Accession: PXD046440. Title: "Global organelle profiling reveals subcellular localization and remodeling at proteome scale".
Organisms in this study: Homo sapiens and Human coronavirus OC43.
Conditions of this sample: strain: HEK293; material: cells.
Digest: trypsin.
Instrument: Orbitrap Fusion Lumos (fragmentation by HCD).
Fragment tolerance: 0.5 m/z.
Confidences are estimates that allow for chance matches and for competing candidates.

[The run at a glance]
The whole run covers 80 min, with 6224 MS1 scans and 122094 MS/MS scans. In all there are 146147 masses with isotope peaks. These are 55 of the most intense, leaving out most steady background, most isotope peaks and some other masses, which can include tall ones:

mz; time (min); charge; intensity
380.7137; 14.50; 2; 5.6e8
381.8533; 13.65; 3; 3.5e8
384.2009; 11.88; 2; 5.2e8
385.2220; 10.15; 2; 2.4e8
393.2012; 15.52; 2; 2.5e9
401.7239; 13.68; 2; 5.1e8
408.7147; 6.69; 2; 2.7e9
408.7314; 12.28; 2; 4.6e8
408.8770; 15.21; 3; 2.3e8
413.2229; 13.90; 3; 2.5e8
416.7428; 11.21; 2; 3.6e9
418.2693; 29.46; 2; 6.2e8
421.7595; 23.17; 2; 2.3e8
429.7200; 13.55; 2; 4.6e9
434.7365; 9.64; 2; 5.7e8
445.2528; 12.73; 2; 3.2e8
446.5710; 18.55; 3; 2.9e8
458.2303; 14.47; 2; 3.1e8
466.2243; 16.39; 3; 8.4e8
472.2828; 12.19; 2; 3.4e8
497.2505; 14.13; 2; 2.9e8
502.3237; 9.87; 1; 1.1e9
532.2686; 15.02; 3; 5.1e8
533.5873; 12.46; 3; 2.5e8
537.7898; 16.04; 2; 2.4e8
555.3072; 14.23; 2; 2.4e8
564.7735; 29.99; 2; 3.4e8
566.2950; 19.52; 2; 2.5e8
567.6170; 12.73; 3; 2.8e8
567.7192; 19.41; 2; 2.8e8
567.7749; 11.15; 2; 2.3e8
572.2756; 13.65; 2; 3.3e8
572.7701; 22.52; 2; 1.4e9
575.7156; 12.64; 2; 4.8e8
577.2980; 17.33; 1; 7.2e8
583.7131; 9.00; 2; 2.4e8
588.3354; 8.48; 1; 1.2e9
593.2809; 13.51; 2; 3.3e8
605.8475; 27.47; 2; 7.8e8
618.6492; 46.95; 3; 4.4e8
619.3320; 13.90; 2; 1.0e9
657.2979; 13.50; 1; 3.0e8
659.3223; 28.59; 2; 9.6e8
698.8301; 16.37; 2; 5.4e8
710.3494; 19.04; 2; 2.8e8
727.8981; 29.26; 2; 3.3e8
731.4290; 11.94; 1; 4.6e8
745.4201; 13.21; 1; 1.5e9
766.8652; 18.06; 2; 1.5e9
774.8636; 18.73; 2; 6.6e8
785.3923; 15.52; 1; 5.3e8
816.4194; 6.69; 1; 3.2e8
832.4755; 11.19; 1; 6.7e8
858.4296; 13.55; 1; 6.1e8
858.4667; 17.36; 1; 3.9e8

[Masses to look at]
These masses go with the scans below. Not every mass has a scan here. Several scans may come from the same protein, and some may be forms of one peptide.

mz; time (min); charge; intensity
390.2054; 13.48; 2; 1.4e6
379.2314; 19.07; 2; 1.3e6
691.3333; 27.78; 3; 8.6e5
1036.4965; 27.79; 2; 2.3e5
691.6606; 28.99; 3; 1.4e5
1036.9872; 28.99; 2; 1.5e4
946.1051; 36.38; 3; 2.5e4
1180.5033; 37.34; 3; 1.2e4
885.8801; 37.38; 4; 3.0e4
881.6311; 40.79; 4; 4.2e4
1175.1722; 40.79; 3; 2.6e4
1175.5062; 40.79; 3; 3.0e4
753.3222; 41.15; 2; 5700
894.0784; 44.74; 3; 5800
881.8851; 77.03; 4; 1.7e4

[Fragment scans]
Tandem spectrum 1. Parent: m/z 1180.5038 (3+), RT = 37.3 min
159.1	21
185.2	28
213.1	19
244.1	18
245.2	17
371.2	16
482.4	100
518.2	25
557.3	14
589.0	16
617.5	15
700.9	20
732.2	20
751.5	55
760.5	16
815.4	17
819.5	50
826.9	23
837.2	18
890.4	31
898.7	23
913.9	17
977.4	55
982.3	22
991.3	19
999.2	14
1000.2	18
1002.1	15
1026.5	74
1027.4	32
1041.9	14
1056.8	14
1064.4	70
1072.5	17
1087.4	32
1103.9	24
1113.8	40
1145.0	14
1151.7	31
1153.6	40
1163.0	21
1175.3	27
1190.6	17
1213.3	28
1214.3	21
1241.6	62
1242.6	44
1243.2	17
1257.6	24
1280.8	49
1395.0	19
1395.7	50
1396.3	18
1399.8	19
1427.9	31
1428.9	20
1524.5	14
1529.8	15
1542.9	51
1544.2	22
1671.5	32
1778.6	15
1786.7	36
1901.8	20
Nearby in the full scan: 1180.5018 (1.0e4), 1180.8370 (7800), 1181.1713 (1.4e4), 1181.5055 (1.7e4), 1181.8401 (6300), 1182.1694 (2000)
Peptide: VLLRPGDFQSQWDEDDNEDESSSASDVM(ox)SHK
Est. probability: 99%
Competing matches: none
Fragment assignments:
159.1	21	imm. W
185.2	28	a2
213.1	19	b2
244.1	18	?
245.2	17	?
371.2	16	y3
482.4	100	b4
518.2	25	y4
557.3	14	b10^2
589.0	16	?
617.5	15	y5
700.9	20	?
732.2	20	y6
751.5	55	b7
760.5	16	?
815.4	17	?
819.5	50	y7
826.9	23	?
837.2	18	?
890.4	31	y8
898.7	23	b8
913.9	17	?
977.4	55	y9
982.3	22	?
991.3	19	?
999.2	14	?
1000.2	18	?
1002.1	15	?
1026.5	74	b9
1027.4	32	b9 isotope
1041.9	14	?
1056.8	14	y19^2
1064.4	70	y10
1072.5	17	?
1087.4	32	?
1103.9	24	?
1113.8	40	b10
1145.0	14	?
1151.7	31	y11
1153.6	40	?
1163.0	21	?
1175.3	27	?
1190.6	17	?
1213.3	28	?
1214.3	21	?
1241.6	62	b11
1242.6	44	b11 isotope
1243.2	17	?
1257.6	24	y22^2
1280.8	49	y12
1395.0	19	y24^2
1395.7	50	y13
1396.3	18	?
1399.8	19	a12
1427.9	31	b12
1428.9	20	b12 isotope
1524.5	14	y14
1529.8	15	y27^2
1542.9	51	b13
1544.2	22	?
1671.5	32	?
1778.6	15	?
1786.7	36	b15
1901.8	20	b16

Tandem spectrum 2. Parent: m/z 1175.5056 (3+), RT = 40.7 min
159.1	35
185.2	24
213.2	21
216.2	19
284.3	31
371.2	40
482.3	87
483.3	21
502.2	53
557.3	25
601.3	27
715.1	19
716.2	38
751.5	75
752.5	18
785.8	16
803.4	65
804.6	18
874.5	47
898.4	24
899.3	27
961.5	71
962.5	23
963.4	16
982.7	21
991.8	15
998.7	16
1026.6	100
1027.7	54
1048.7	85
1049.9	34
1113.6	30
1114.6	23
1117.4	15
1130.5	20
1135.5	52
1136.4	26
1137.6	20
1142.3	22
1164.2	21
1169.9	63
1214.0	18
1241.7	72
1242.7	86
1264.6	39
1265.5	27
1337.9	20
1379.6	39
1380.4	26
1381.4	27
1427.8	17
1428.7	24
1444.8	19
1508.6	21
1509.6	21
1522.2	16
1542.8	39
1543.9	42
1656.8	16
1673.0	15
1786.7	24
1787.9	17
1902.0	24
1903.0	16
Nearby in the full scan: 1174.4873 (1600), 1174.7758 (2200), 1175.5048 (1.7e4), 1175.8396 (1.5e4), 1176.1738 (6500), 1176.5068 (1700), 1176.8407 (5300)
Peptide: VLLRPGDFQSQWDEDDNEDESSSASDVMSHK as its M+1 isotope
Est. probability: 40%
Competing matches: VLLRPGDFQSQWDEDDN(deam)EDESSSASDVMSHK (20%); VLLRPGDFQSQ(deam)WDEDDNEDESSSASDVMSHK (20%)
Fragment assignments for the first candidate:
159.1	35	imm. W
185.2	24	a2
213.2	21	b2
216.2	19	?
284.3	31	y2
371.2	40	y3
482.3	87	b4
483.3	21	b4 isotope
502.2	53	y4
557.3	25	b10^2
601.3	27	y5
715.1	19	?
716.2	38	y6
751.5	75	b7
752.5	18	b7 isotope
785.8	16	?
803.4	65	y7
804.6	18	y7 isotope
874.5	47	y8
898.4	24	b8
899.3	27	?
961.5	71	y9
962.5	23	y9 isotope
963.4	16	?
982.7	21	y26^3 or y18-18^2
991.8	15	y18^2
998.7	16	?
1026.6	100	b9
1027.7	54	b9 isotope
1048.7	85	y10 or y19^2
1049.9	34	?
1113.6	30	b10
1114.6	23	b10 isotope
1117.4	15	y11-18
1130.5	20	b19^2
1135.5	52	y11
1136.4	26	y11 isotope
1137.6	20	?
1142.3	22	y20^2 or y30^3
1164.2	21	?
1169.9	63	?
1214.0	18	?
1241.7	72	b11
1242.7	86	?
1264.6	39	y12
1265.5	27	y12 isotope
1337.9	20	?
1379.6	39	y13
1380.4	26	y13 isotope
1381.4	27	?
1427.8	17	b12
1428.7	24	?
1444.8	19	y25^2
1508.6	21	y14
1509.6	21	y14 isotope
1522.2	16	?
1542.8	39	b13
1543.9	42	b13 isotope
1656.8	16	?
1673.0	15	?
1786.7	24	b15
1787.9	17	b15 isotope
1902.0	24	b16
1903.0	16	b16 isotope

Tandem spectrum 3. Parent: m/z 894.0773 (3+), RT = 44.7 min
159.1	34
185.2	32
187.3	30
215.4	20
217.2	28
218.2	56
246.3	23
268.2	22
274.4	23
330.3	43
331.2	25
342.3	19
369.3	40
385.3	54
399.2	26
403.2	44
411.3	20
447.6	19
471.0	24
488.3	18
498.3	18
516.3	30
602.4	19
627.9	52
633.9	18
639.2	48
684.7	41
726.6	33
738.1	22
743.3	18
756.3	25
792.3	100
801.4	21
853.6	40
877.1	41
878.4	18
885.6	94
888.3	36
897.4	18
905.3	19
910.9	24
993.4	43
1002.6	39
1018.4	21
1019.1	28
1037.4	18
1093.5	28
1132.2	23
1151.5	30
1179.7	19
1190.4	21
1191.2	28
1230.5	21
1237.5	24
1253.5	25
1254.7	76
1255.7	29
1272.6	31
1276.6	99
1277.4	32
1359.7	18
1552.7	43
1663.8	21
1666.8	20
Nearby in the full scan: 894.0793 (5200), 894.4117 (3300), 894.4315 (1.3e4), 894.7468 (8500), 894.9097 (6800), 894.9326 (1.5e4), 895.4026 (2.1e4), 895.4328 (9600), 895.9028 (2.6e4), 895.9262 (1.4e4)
Peptide: DSGSDTASAIIPSTTPSVDSDDESVVK
Est. probability: 90%
Competing matches: none
Fragment assignments:
159.1	34	?
185.2	32	?
187.3	30	?
215.4	20	?
217.2	28	?
218.2	56	?
246.3	23	y2
268.2	22	?
274.4	23	?
330.3	43	?
331.2	25	?
342.3	19	?
369.3	40	?
385.3	54	?
399.2	26	?
403.2	44	?
411.3	20	?
447.6	19	?
471.0	24	?
488.3	18	?
498.3	18	?
516.3	30	?
602.4	19	?
627.9	52	?
633.9	18	?
639.2	48	y12^2
684.7	41	?
726.6	33	?
738.1	22	?
743.3	18	?
756.3	25	?
792.3	100	b9
801.4	21	?
853.6	40	?
877.1	41	?
878.4	18	y8
885.6	94	?
888.3	36	?
897.4	18	?
905.3	19	b10
910.9	24	?
993.4	43	y9
1002.6	39	?
1018.4	21	b11
1019.1	28	?
1037.4	18	?
1093.5	28	?
1132.2	23	?
1151.5	30	?
1179.7	19	y11
1190.4	21	?
1191.2	28	?
1230.5	21	?
1237.5	24	?
1253.5	25	?
1254.7	76	?
1255.7	29	?
1272.6	31	?
1276.6	99	y12
1277.4	32	?
1359.7	18	y13-18
1552.7	43	?
1663.8	21	?
1666.8	20	?

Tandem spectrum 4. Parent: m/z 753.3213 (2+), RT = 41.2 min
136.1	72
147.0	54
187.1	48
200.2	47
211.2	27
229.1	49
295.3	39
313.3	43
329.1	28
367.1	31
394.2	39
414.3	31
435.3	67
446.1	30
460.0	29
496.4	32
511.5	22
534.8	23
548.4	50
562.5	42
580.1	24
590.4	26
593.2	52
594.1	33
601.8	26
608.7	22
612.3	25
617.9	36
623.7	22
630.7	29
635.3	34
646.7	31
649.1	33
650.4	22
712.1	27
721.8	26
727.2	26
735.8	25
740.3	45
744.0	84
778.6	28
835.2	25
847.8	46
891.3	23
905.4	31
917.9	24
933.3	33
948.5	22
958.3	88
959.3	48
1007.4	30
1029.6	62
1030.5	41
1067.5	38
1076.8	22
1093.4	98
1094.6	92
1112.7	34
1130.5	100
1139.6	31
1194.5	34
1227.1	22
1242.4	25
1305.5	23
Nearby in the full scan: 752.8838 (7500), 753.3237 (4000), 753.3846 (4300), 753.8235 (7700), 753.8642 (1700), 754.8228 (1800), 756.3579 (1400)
Peptide: NNM(ox)TASMFDLSMK
Est. probability: 99%
Competing matches: none
Fragment assignments:
136.1	72	?
147.0	54	y1
187.1	48	?
200.2	47	?
211.2	27	b2-18
229.1	49	b2
295.3	39	?
313.3	43	?
329.1	28	?
367.1	31	?
394.2	39	?
414.3	31	?
435.3	67	?
446.1	30	?
460.0	29	b4-17
496.4	32	?
511.5	22	?
534.8	23	?
548.4	50	b5
562.5	42	?
580.1	24	?
590.4	26	?
593.2	52	y5
594.1	33	?
601.8	26	?
608.7	22	?
612.3	25	?
617.9	36	?
623.7	22	?
630.7	29	?
635.3	34	b6
646.7	31	?
649.1	33	?
650.4	22	?
712.1	27	?
721.8	26	?
727.2	26	?
735.8	25	?
740.3	45	y6
744.0	84	precursor-18^2
778.6	28	?
835.2	25	?
847.8	46	?
891.3	23	?
905.4	31	?
917.9	24	?
933.3	33	?
948.5	22	?
958.3	88	y8
959.3	48	y8 isotope
1007.4	30	?
1029.6	62	y9
1030.5	41	y9 isotope
1067.5	38	?
1076.8	22	?
1093.4	98	?
1094.6	92	?
1112.7	34	?
1130.5	100	y10
1139.6	31	?
1194.5	34	?
1227.1	22	?
1242.4	25	?
1305.5	23	?

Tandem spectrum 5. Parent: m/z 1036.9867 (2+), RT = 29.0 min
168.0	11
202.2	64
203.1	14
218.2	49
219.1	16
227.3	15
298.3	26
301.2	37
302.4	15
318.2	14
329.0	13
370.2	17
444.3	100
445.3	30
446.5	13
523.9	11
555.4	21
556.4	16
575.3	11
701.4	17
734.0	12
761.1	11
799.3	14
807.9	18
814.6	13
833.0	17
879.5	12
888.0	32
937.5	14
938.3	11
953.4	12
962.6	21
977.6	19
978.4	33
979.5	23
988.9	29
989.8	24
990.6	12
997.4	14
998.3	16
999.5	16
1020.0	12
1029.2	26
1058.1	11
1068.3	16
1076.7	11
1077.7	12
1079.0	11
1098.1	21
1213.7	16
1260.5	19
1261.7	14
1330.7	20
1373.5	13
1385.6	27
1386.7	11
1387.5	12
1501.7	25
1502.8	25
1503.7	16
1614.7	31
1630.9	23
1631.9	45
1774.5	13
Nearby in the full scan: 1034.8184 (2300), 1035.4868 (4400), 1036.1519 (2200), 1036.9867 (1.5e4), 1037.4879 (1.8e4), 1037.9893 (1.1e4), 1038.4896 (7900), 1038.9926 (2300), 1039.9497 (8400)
Peptide: SNVC(cam)INGN(deam)HVYLEQPEAK
Est. probability: 75%
Competing matches: SNVC(cam)IN(deam)GNHVYLEQPEAK (15%); SN(deam)VC(cam)INGNHVYLEQPEAK (10%)
Fragment assignments for the first candidate:
168.0	11	?
202.2	64	b2
203.1	14	?
218.2	49	y2
219.1	16	?
227.3	15	?
298.3	26	?
301.2	37	b3
302.4	15	?
318.2	14	?
329.0	13	?
370.2	17	?
444.3	100	y4
445.3	30	y4 isotope
446.5	13	?
523.9	11	?
555.4	21	?
556.4	16	?
575.3	11	?
701.4	17	y6
734.0	12	?
761.1	11	?
799.3	14	?
807.9	18	?
814.6	13	y7
833.0	17	?
879.5	12	?
888.0	32	?
937.5	14	?
938.3	11	?
953.4	12	?
962.6	21	?
977.6	19	y8
978.4	33	?
979.5	23	?
988.9	29	?
989.8	24	?
990.6	12	?
997.4	14	b9
998.3	16	?
999.5	16	?
1020.0	12	?
1029.2	26	?
1058.1	11	?
1068.3	16	?
1076.7	11	y9
1077.7	12	?
1079.0	11	?
1098.1	21	?
1213.7	16	y10
1260.5	19	?
1261.7	14	?
1330.7	20	?
1373.5	13	?
1385.6	27	y12
1386.7	11	y12 isotope
1387.5	12	?
1501.7	25	b13
1502.8	25	b13 isotope
1503.7	16	?
1614.7	31	?
1630.9	23	?
1631.9	45	?
1774.5	13	?

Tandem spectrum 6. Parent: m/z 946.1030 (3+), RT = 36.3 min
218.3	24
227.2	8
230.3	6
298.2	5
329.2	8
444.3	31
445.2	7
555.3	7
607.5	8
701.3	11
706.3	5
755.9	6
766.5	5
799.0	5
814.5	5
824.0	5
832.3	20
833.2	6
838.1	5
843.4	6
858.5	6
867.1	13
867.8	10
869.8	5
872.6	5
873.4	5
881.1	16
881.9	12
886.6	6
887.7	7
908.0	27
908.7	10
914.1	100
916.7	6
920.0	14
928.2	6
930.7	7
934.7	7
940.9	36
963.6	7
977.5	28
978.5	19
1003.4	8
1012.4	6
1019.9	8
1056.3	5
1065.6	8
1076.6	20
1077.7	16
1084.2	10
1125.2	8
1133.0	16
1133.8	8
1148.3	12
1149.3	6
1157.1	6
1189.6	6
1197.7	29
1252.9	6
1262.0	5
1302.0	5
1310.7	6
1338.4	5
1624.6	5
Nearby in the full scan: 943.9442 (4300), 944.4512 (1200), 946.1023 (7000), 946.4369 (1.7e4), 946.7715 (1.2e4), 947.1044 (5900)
Peptide: NDVLS(ph)RSNVC(cam)INGNHVYLEQPEAK
Est. probability: 50%
Competing matches: NDVLSRS(ph)NVC(cam)INGNHVYLEQPEAK (45%)
Fragment assignments for the first candidate:
218.3	24	y2
227.2	8	?
230.3	6	?
298.2	5	?
329.2	8	?
444.3	31	y4
445.2	7	y4 isotope
555.3	7	y5-17
607.5	8	y10^2
701.3	11	y6
706.3	5	b13-98^2
755.9	6	?
766.5	5	?
799.0	5	?
814.5	5	y7
824.0	5	?
832.3	20	b15-98^2
833.2	6	?
838.1	5	?
843.4	6	?
858.5	6	?
867.1	13	?
867.8	10	?
869.8	5	?
872.6	5	?
873.4	5	?
881.1	16	b15^2
881.9	12	?
886.6	6	y15^2
887.7	7	?
908.0	27	?
908.7	10	?
914.1	100	?
916.7	6	?
920.0	14	?
928.2	6	?
930.7	7	b16^2
934.7	7	?
940.9	36	?
963.6	7	?
977.5	28	y8
978.5	19	y8 isotope
1003.4	8	?
1012.4	6	?
1019.9	8	?
1056.3	5	?
1065.6	8	b9
1076.6	20	y9
1077.7	16	y9 isotope
1084.2	10	b19-98^2
1125.2	8	?
1133.0	16	b19^2
1133.8	8	?
1148.3	12	b20-98^2
1149.3	6	?
1157.1	6	?
1189.6	6	?
1197.7	29	?
1252.9	6	?
1262.0	5	?
1302.0	5	?
1310.7	6	?
1338.4	5	?
1624.6	5	?

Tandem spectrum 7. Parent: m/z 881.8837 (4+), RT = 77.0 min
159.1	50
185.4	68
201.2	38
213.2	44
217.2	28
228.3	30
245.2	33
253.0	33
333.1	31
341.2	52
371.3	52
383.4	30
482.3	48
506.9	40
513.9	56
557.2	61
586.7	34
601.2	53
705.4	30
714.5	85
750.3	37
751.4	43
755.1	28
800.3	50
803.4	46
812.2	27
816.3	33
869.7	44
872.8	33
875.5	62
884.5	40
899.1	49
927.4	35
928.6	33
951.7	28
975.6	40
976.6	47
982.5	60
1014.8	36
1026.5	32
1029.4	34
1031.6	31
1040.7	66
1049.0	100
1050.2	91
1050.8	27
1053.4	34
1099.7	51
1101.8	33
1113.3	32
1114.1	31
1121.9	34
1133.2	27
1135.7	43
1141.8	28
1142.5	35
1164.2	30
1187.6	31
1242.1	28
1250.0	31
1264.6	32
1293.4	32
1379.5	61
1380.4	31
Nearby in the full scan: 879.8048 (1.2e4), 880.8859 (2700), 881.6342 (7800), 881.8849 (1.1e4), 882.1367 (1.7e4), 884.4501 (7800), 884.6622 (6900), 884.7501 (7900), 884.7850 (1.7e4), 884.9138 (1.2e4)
Compared with scan 1, this peptide measures about 14.98 Da lighter. Shared peaks include scan 1's b2, b4, b7, b9 and y3. Shifted by that mass, divided by the ion's charge: scan 1's y22^2 to 1250.0.
Peptide: VLLRPGDFQSQWDEDDN(deam)EDESSSASDVMSHK
Est. probability: 75%
Competing matches: VLLRPGDFQSQWDEDDNEDESSSASDVMSHK as its M+1 isotope (15%)
Fragment assignments for the first candidate:
159.1	50	imm. W
185.4	68	?
201.2	38	?
213.2	44	b2
217.2	28	?
228.3	30	?
245.2	33	?
253.0	33	?
333.1	31	?
341.2	52	?
371.3	52	y3
383.4	30	?
482.3	48	b4
506.9	40	?
513.9	56	b9^2
557.2	61	?
586.7	34	?
601.2	53	y5
705.4	30	?
714.5	85	b12^2
750.3	37	?
751.4	43	b7
755.1	28	y14^2
800.3	50	?
803.4	46	y7
812.2	27	y15^2
816.3	33	?
869.7	44	y16^2
872.8	33	?
875.5	62	?
884.5	40	?
899.1	49	?
927.4	35	y17^2
928.6	33	?
951.7	28	b16^2
975.6	40	?
976.6	47	?
982.5	60	?
1014.8	36	?
1026.5	32	b9
1029.4	34	?
1031.6	31	?
1040.7	66	?
1049.0	100	?
1050.2	91	?
1050.8	27	?
1053.4	34	?
1099.7	51	?
1101.8	33	?
1113.3	32	?
1114.1	31	?
1121.9	34	?
1133.2	27	?
1135.7	43	y11
1141.8	28	?
1142.5	35	y20^2
1164.2	30	?
1187.6	31	?
1242.1	28	?
1250.0	31	y22^2
1264.6	32	y12
1293.4	32	?
1379.5	61	y13
1380.4	31	y13 isotope

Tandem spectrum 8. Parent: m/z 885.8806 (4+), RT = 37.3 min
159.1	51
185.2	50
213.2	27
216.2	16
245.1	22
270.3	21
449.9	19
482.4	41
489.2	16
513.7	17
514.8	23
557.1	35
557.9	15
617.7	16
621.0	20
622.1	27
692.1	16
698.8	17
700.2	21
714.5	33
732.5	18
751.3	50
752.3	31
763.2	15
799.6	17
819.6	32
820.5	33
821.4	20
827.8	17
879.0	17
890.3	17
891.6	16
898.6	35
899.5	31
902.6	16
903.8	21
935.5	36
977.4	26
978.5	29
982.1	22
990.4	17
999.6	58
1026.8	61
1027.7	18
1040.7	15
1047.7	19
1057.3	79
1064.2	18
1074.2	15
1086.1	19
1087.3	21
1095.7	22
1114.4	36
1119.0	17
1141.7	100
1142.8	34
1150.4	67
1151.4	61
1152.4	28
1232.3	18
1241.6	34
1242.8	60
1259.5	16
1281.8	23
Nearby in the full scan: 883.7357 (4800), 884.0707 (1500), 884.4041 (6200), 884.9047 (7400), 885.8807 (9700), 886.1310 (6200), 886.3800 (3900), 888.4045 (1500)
Against scan 1, this peptide measures about 1.00 Da heavier. The peaks in common include scan 1's b7, b8, b9, b11, y6, y7, y8 and y9.
Peptide: VLLRPGDFQSQWDEDDN(deam)EDESSSASDVM(ox)SHK
Est. probability: 50%
Competing matches: none
Fragment assignments:
159.1	51	imm. W
185.2	50	a2
213.2	27	b2
216.2	16	?
245.1	22	?
270.3	21	?
449.9	19	b8^2
482.4	41	b4
489.2	16	y9^2
513.7	17	b9^2
514.8	23	?
557.1	35	?
557.9	15	?
617.7	16	?
621.0	20	?
622.1	27	?
692.1	16	?
698.8	17	?
700.2	21	?
714.5	33	b12^2
732.5	18	y6
751.3	50	b7
752.3	31	b7 isotope
763.2	15	?
799.6	17	?
819.6	32	y7
820.5	33	y15^2
821.4	20	?
827.8	17	?
879.0	17	?
890.3	17	y8
891.6	16	?
898.6	35	b8
899.5	31	?
902.6	16	?
903.8	21	?
935.5	36	y17^2
977.4	26	y9
978.5	29	?
982.1	22	?
990.4	17	?
999.6	58	?
1026.8	61	b9
1027.7	18	b9 isotope
1040.7	15	?
1047.7	19	?
1057.3	79	y19^2
1064.2	18	?
1074.2	15	?
1086.1	19	?
1087.3	21	?
1095.7	22	b10-18
1114.4	36	?
1119.0	17	?
1141.7	100	?
1142.8	34	?
1150.4	67	y20^2
1151.4	61	?
1152.4	28	?
1232.3	18	?
1241.6	34	b11
1242.8	60	?
1259.5	16	?
1281.8	23	?

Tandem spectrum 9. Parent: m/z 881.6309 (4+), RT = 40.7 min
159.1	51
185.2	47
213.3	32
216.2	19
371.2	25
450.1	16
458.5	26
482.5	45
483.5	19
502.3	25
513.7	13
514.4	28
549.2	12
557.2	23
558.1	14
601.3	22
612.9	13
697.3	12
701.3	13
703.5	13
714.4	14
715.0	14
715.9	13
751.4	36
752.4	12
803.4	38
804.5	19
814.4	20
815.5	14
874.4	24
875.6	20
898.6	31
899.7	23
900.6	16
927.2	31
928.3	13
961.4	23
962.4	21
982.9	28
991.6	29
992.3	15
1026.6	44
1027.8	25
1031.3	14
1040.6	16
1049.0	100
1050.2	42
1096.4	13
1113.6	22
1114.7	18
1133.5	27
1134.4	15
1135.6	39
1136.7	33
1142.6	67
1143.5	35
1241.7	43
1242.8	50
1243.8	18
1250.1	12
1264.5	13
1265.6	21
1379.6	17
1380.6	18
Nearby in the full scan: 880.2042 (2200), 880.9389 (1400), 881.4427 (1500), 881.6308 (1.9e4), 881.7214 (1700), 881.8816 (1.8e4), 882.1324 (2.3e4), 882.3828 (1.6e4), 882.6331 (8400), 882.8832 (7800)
Against scan 1, the neutral mass is about 16.00 Da lighter. Recurring here: that scan's b2, b4, b7, b8, b9, b10, b11 and y3. Shifted by that mass: scan 1's y4 to 502.3, y5 to 601.3, y7 to 803.4, y8 to 874.4, y9 to 961.4.
Peptide: VLLRPGDFQSQWDEDDNEDESSSASDVMSHK
Est. probability: 99%
Competing matches: none
Fragment assignments:
159.1	51	imm. W
185.2	47	a2
213.3	32	b2
216.2	19	?
371.2	25	y3
450.1	16	b8^2
458.5	26	?
482.5	45	b4
483.5	19	b4 isotope
502.3	25	y4
513.7	13	?
514.4	28	?
549.2	12	?
557.2	23	?
558.1	14	?
601.3	22	y5
612.9	13	?
697.3	12	?
701.3	13	?
703.5	13	?
714.4	14	b12^2
715.0	14	?
715.9	13	?
751.4	36	b7
752.4	12	b7 isotope
803.4	38	y7
804.5	19	y7 isotope
814.4	20	?
815.5	14	?
874.4	24	y8
875.6	20	?
898.6	31	b8
899.7	23	b8 isotope
900.6	16	?
927.2	31	y17^2
928.3	13	?
961.4	23	y9
962.4	21	?
982.9	28	?
991.6	29	y18^2
992.3	15	?
1026.6	44	b9
1027.8	25	b9 isotope
1031.3	14	?
1040.6	16	?
1049.0	100	y19^2
1050.2	42	?
1096.4	13	?
1113.6	22	b10
1114.7	18	b10 isotope
1133.5	27	?
1134.4	15	?
1135.6	39	y11
1136.7	33	y11 isotope
1142.6	67	?
1143.5	35	?
1241.7	43	b11
1242.8	50	?
1243.8	18	?
1250.1	12	?
1264.5	13	y12
1265.6	21	?
1379.6	17	y13
1380.6	18	y13 isotope

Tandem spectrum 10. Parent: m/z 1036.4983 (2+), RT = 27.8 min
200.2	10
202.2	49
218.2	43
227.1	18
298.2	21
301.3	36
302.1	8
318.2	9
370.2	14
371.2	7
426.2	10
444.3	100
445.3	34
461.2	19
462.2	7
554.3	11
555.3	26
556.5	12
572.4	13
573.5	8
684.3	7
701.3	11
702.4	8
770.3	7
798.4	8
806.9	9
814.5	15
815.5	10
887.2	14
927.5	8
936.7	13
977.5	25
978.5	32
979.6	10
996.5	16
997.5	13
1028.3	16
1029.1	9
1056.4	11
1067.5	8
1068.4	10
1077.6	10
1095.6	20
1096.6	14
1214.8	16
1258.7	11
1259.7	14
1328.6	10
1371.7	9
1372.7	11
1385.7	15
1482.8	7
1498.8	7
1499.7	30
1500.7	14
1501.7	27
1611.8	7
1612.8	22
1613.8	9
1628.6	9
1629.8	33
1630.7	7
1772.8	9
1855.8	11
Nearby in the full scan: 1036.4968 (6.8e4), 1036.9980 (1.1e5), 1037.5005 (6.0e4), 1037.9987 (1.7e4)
Peptide: SNVC(cam)INGNHVYLEQPEAK
Est. probability: 99%
Competing matches: none
Fragment assignments:
200.2	10	y2-18
202.2	49	b2
218.2	43	y2
227.1	18	?
298.2	21	?
301.3	36	b3
302.1	8	?
318.2	9	?
370.2	14	?
371.2	7	?
426.2	10	y4-18
444.3	100	y4
445.3	34	y4 isotope
461.2	19	b4
462.2	7	b4 isotope
554.3	11	y5-18
555.3	26	y5-17
556.5	12	?
572.4	13	y5
573.5	8	?
684.3	7	?
701.3	11	y6
702.4	8	?
770.3	7	?
798.4	8	?
806.9	9	?
814.5	15	y7
815.5	10	y7 isotope
887.2	14	?
927.5	8	?
936.7	13	?
977.5	25	y8
978.5	32	b9-18
979.6	10	b9-18 isotope
996.5	16	b9
997.5	13	b9 isotope
1028.3	16	?
1029.1	9	?
1056.4	11	?
1067.5	8	?
1068.4	10	?
1077.6	10	b10-18
1095.6	20	b10
1096.6	14	b10 isotope
1214.8	16	?
1258.7	11	b11
1259.7	14	?
1328.6	10	?
1371.7	9	b12
1372.7	11	?
1385.7	15	?
1482.8	7	b13-18
1498.8	7	y13
1499.7	30	?
1500.7	14	?
1501.7	27	?
1611.8	7	?
1612.8	22	?
1613.8	9	?
1628.6	9	?
1629.8	33	?
1630.7	7	?
1772.8	9	?
1855.8	11	?

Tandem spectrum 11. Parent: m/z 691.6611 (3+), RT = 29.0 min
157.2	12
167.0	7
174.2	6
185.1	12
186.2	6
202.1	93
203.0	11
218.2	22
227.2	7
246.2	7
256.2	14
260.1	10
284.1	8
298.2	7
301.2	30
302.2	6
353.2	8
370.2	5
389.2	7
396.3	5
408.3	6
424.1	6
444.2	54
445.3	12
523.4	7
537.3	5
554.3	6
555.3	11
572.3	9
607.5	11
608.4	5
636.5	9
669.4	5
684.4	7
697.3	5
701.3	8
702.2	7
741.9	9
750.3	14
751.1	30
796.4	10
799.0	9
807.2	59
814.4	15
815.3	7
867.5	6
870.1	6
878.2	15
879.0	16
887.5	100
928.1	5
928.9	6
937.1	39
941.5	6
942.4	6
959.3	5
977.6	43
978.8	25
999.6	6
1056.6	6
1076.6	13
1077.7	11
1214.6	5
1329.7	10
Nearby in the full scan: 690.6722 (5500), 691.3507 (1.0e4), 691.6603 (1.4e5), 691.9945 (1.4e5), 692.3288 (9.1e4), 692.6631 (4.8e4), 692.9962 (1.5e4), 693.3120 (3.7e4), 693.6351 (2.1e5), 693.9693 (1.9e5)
Against scan 10, the neutral mass is about 0.98 Da heavier. The peaks in common include scan 10's b2, b3, y2, y4, y5, y6, y7 and y8.
Peptide: SNVC(cam)IN(deam)GNHVYLEQPEAK
Est. probability: 80%
Competing matches: SNVC(cam)INGN(deam)HVYLEQPEAK (15%)
Fragment assignments for the first candidate:
157.2	12	?
167.0	7	?
174.2	6	?
185.1	12	b2-17
186.2	6	?
202.1	93	b2
203.0	11	?
218.2	22	y2
227.2	7	?
246.2	7	?
256.2	14	?
260.1	10	?
284.1	8	b3-17
298.2	7	?
301.2	30	b3
302.2	6	?
353.2	8	?
370.2	5	?
389.2	7	?
396.3	5	?
408.3	6	?
424.1	6	?
444.2	54	y4
445.3	12	y4 isotope
523.4	7	?
537.3	5	?
554.3	6	y5-18
555.3	11	y5-17
572.3	9	y5
607.5	11	y10^2
608.4	5	?
636.5	9	?
669.4	5	?
684.4	7	?
697.3	5	?
701.3	8	y6
702.2	7	?
741.9	9	?
750.3	14	y13^2
751.1	30	?
796.4	10	y7-18
799.0	9	?
807.2	59	y14^2
814.4	15	y7
815.3	7	y7 isotope
867.5	6	?
870.1	6	?
878.2	15	y15-18^2
879.0	16	?
887.5	100	?
928.1	5	?
928.9	6	?
937.1	39	?
941.5	6	?
942.4	6	?
959.3	5	?
977.6	43	y8
978.8	25	y8 isotope
999.6	6	?
1056.6	6	?
1076.6	13	y9
1077.7	11	y9 isotope
1214.6	5	?
1329.7	10	?

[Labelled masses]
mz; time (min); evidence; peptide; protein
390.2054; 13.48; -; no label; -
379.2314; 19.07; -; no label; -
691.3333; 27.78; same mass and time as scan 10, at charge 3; SNVC(cam)INGNHVYLEQPEAK; RAB11FIP1
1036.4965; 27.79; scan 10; SNVC(cam)INGNHVYLEQPEAK; RAB11FIP1
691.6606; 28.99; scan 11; SNVC(cam)IN(deam)GNHVYLEQPEAK (site uncertain); RAB11FIP1
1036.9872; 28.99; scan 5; SNVC(cam)INGN(deam)HVYLEQPEAK (site uncertain); RAB11FIP1
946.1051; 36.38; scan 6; NDVLS(ph)RSNVC(cam)INGNHVYLEQPEAK (site uncertain); RAB11FIP1
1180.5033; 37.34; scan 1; VLLRPGDFQSQWDEDDNEDESSSASDVM(ox)SHK; RAB11FIP1
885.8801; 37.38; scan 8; VLLRPGDFQSQWDEDDN(deam)EDESSSASDVM(ox)SHK (uncertain); RAB11FIP1, if the peptide is right
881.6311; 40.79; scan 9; VLLRPGDFQSQWDEDDNEDESSSASDVMSHK; RAB11FIP1
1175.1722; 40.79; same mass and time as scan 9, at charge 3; VLLRPGDFQSQWDEDDNEDESSSASDVMSHK; RAB11FIP1
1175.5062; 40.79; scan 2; VLLRPGDFQSQWDEDDNEDESSSASDVMSHK as its M+1 isotope (only a guess); RAB11FIP1, if the peptide is right
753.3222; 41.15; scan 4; NNM(ox)TASMFDLSMK; RAB11FIP1 (or a close relative)
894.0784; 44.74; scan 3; DSGSDTASAIIPSTTPSVDSDDESVVK; RAB11FIP1
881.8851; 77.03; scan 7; VLLRPGDFQSQWDEDDN(deam)EDESSSASDVMSHK (uncertain); RAB11FIP1

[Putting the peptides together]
- Scans 1, 3, 4, 5, 6, 7, 9, 10 and 11: 5 peptides of Rab11 family-interacting protein 1 (RAB11FIP1, Q6WKZ4). These scans cover residues 151-163, 183-209, 246-276 and 309-332 of its 1283 residues. 1 of the peptides could also come from a close relative. Scans 2 and 8 may belong here too.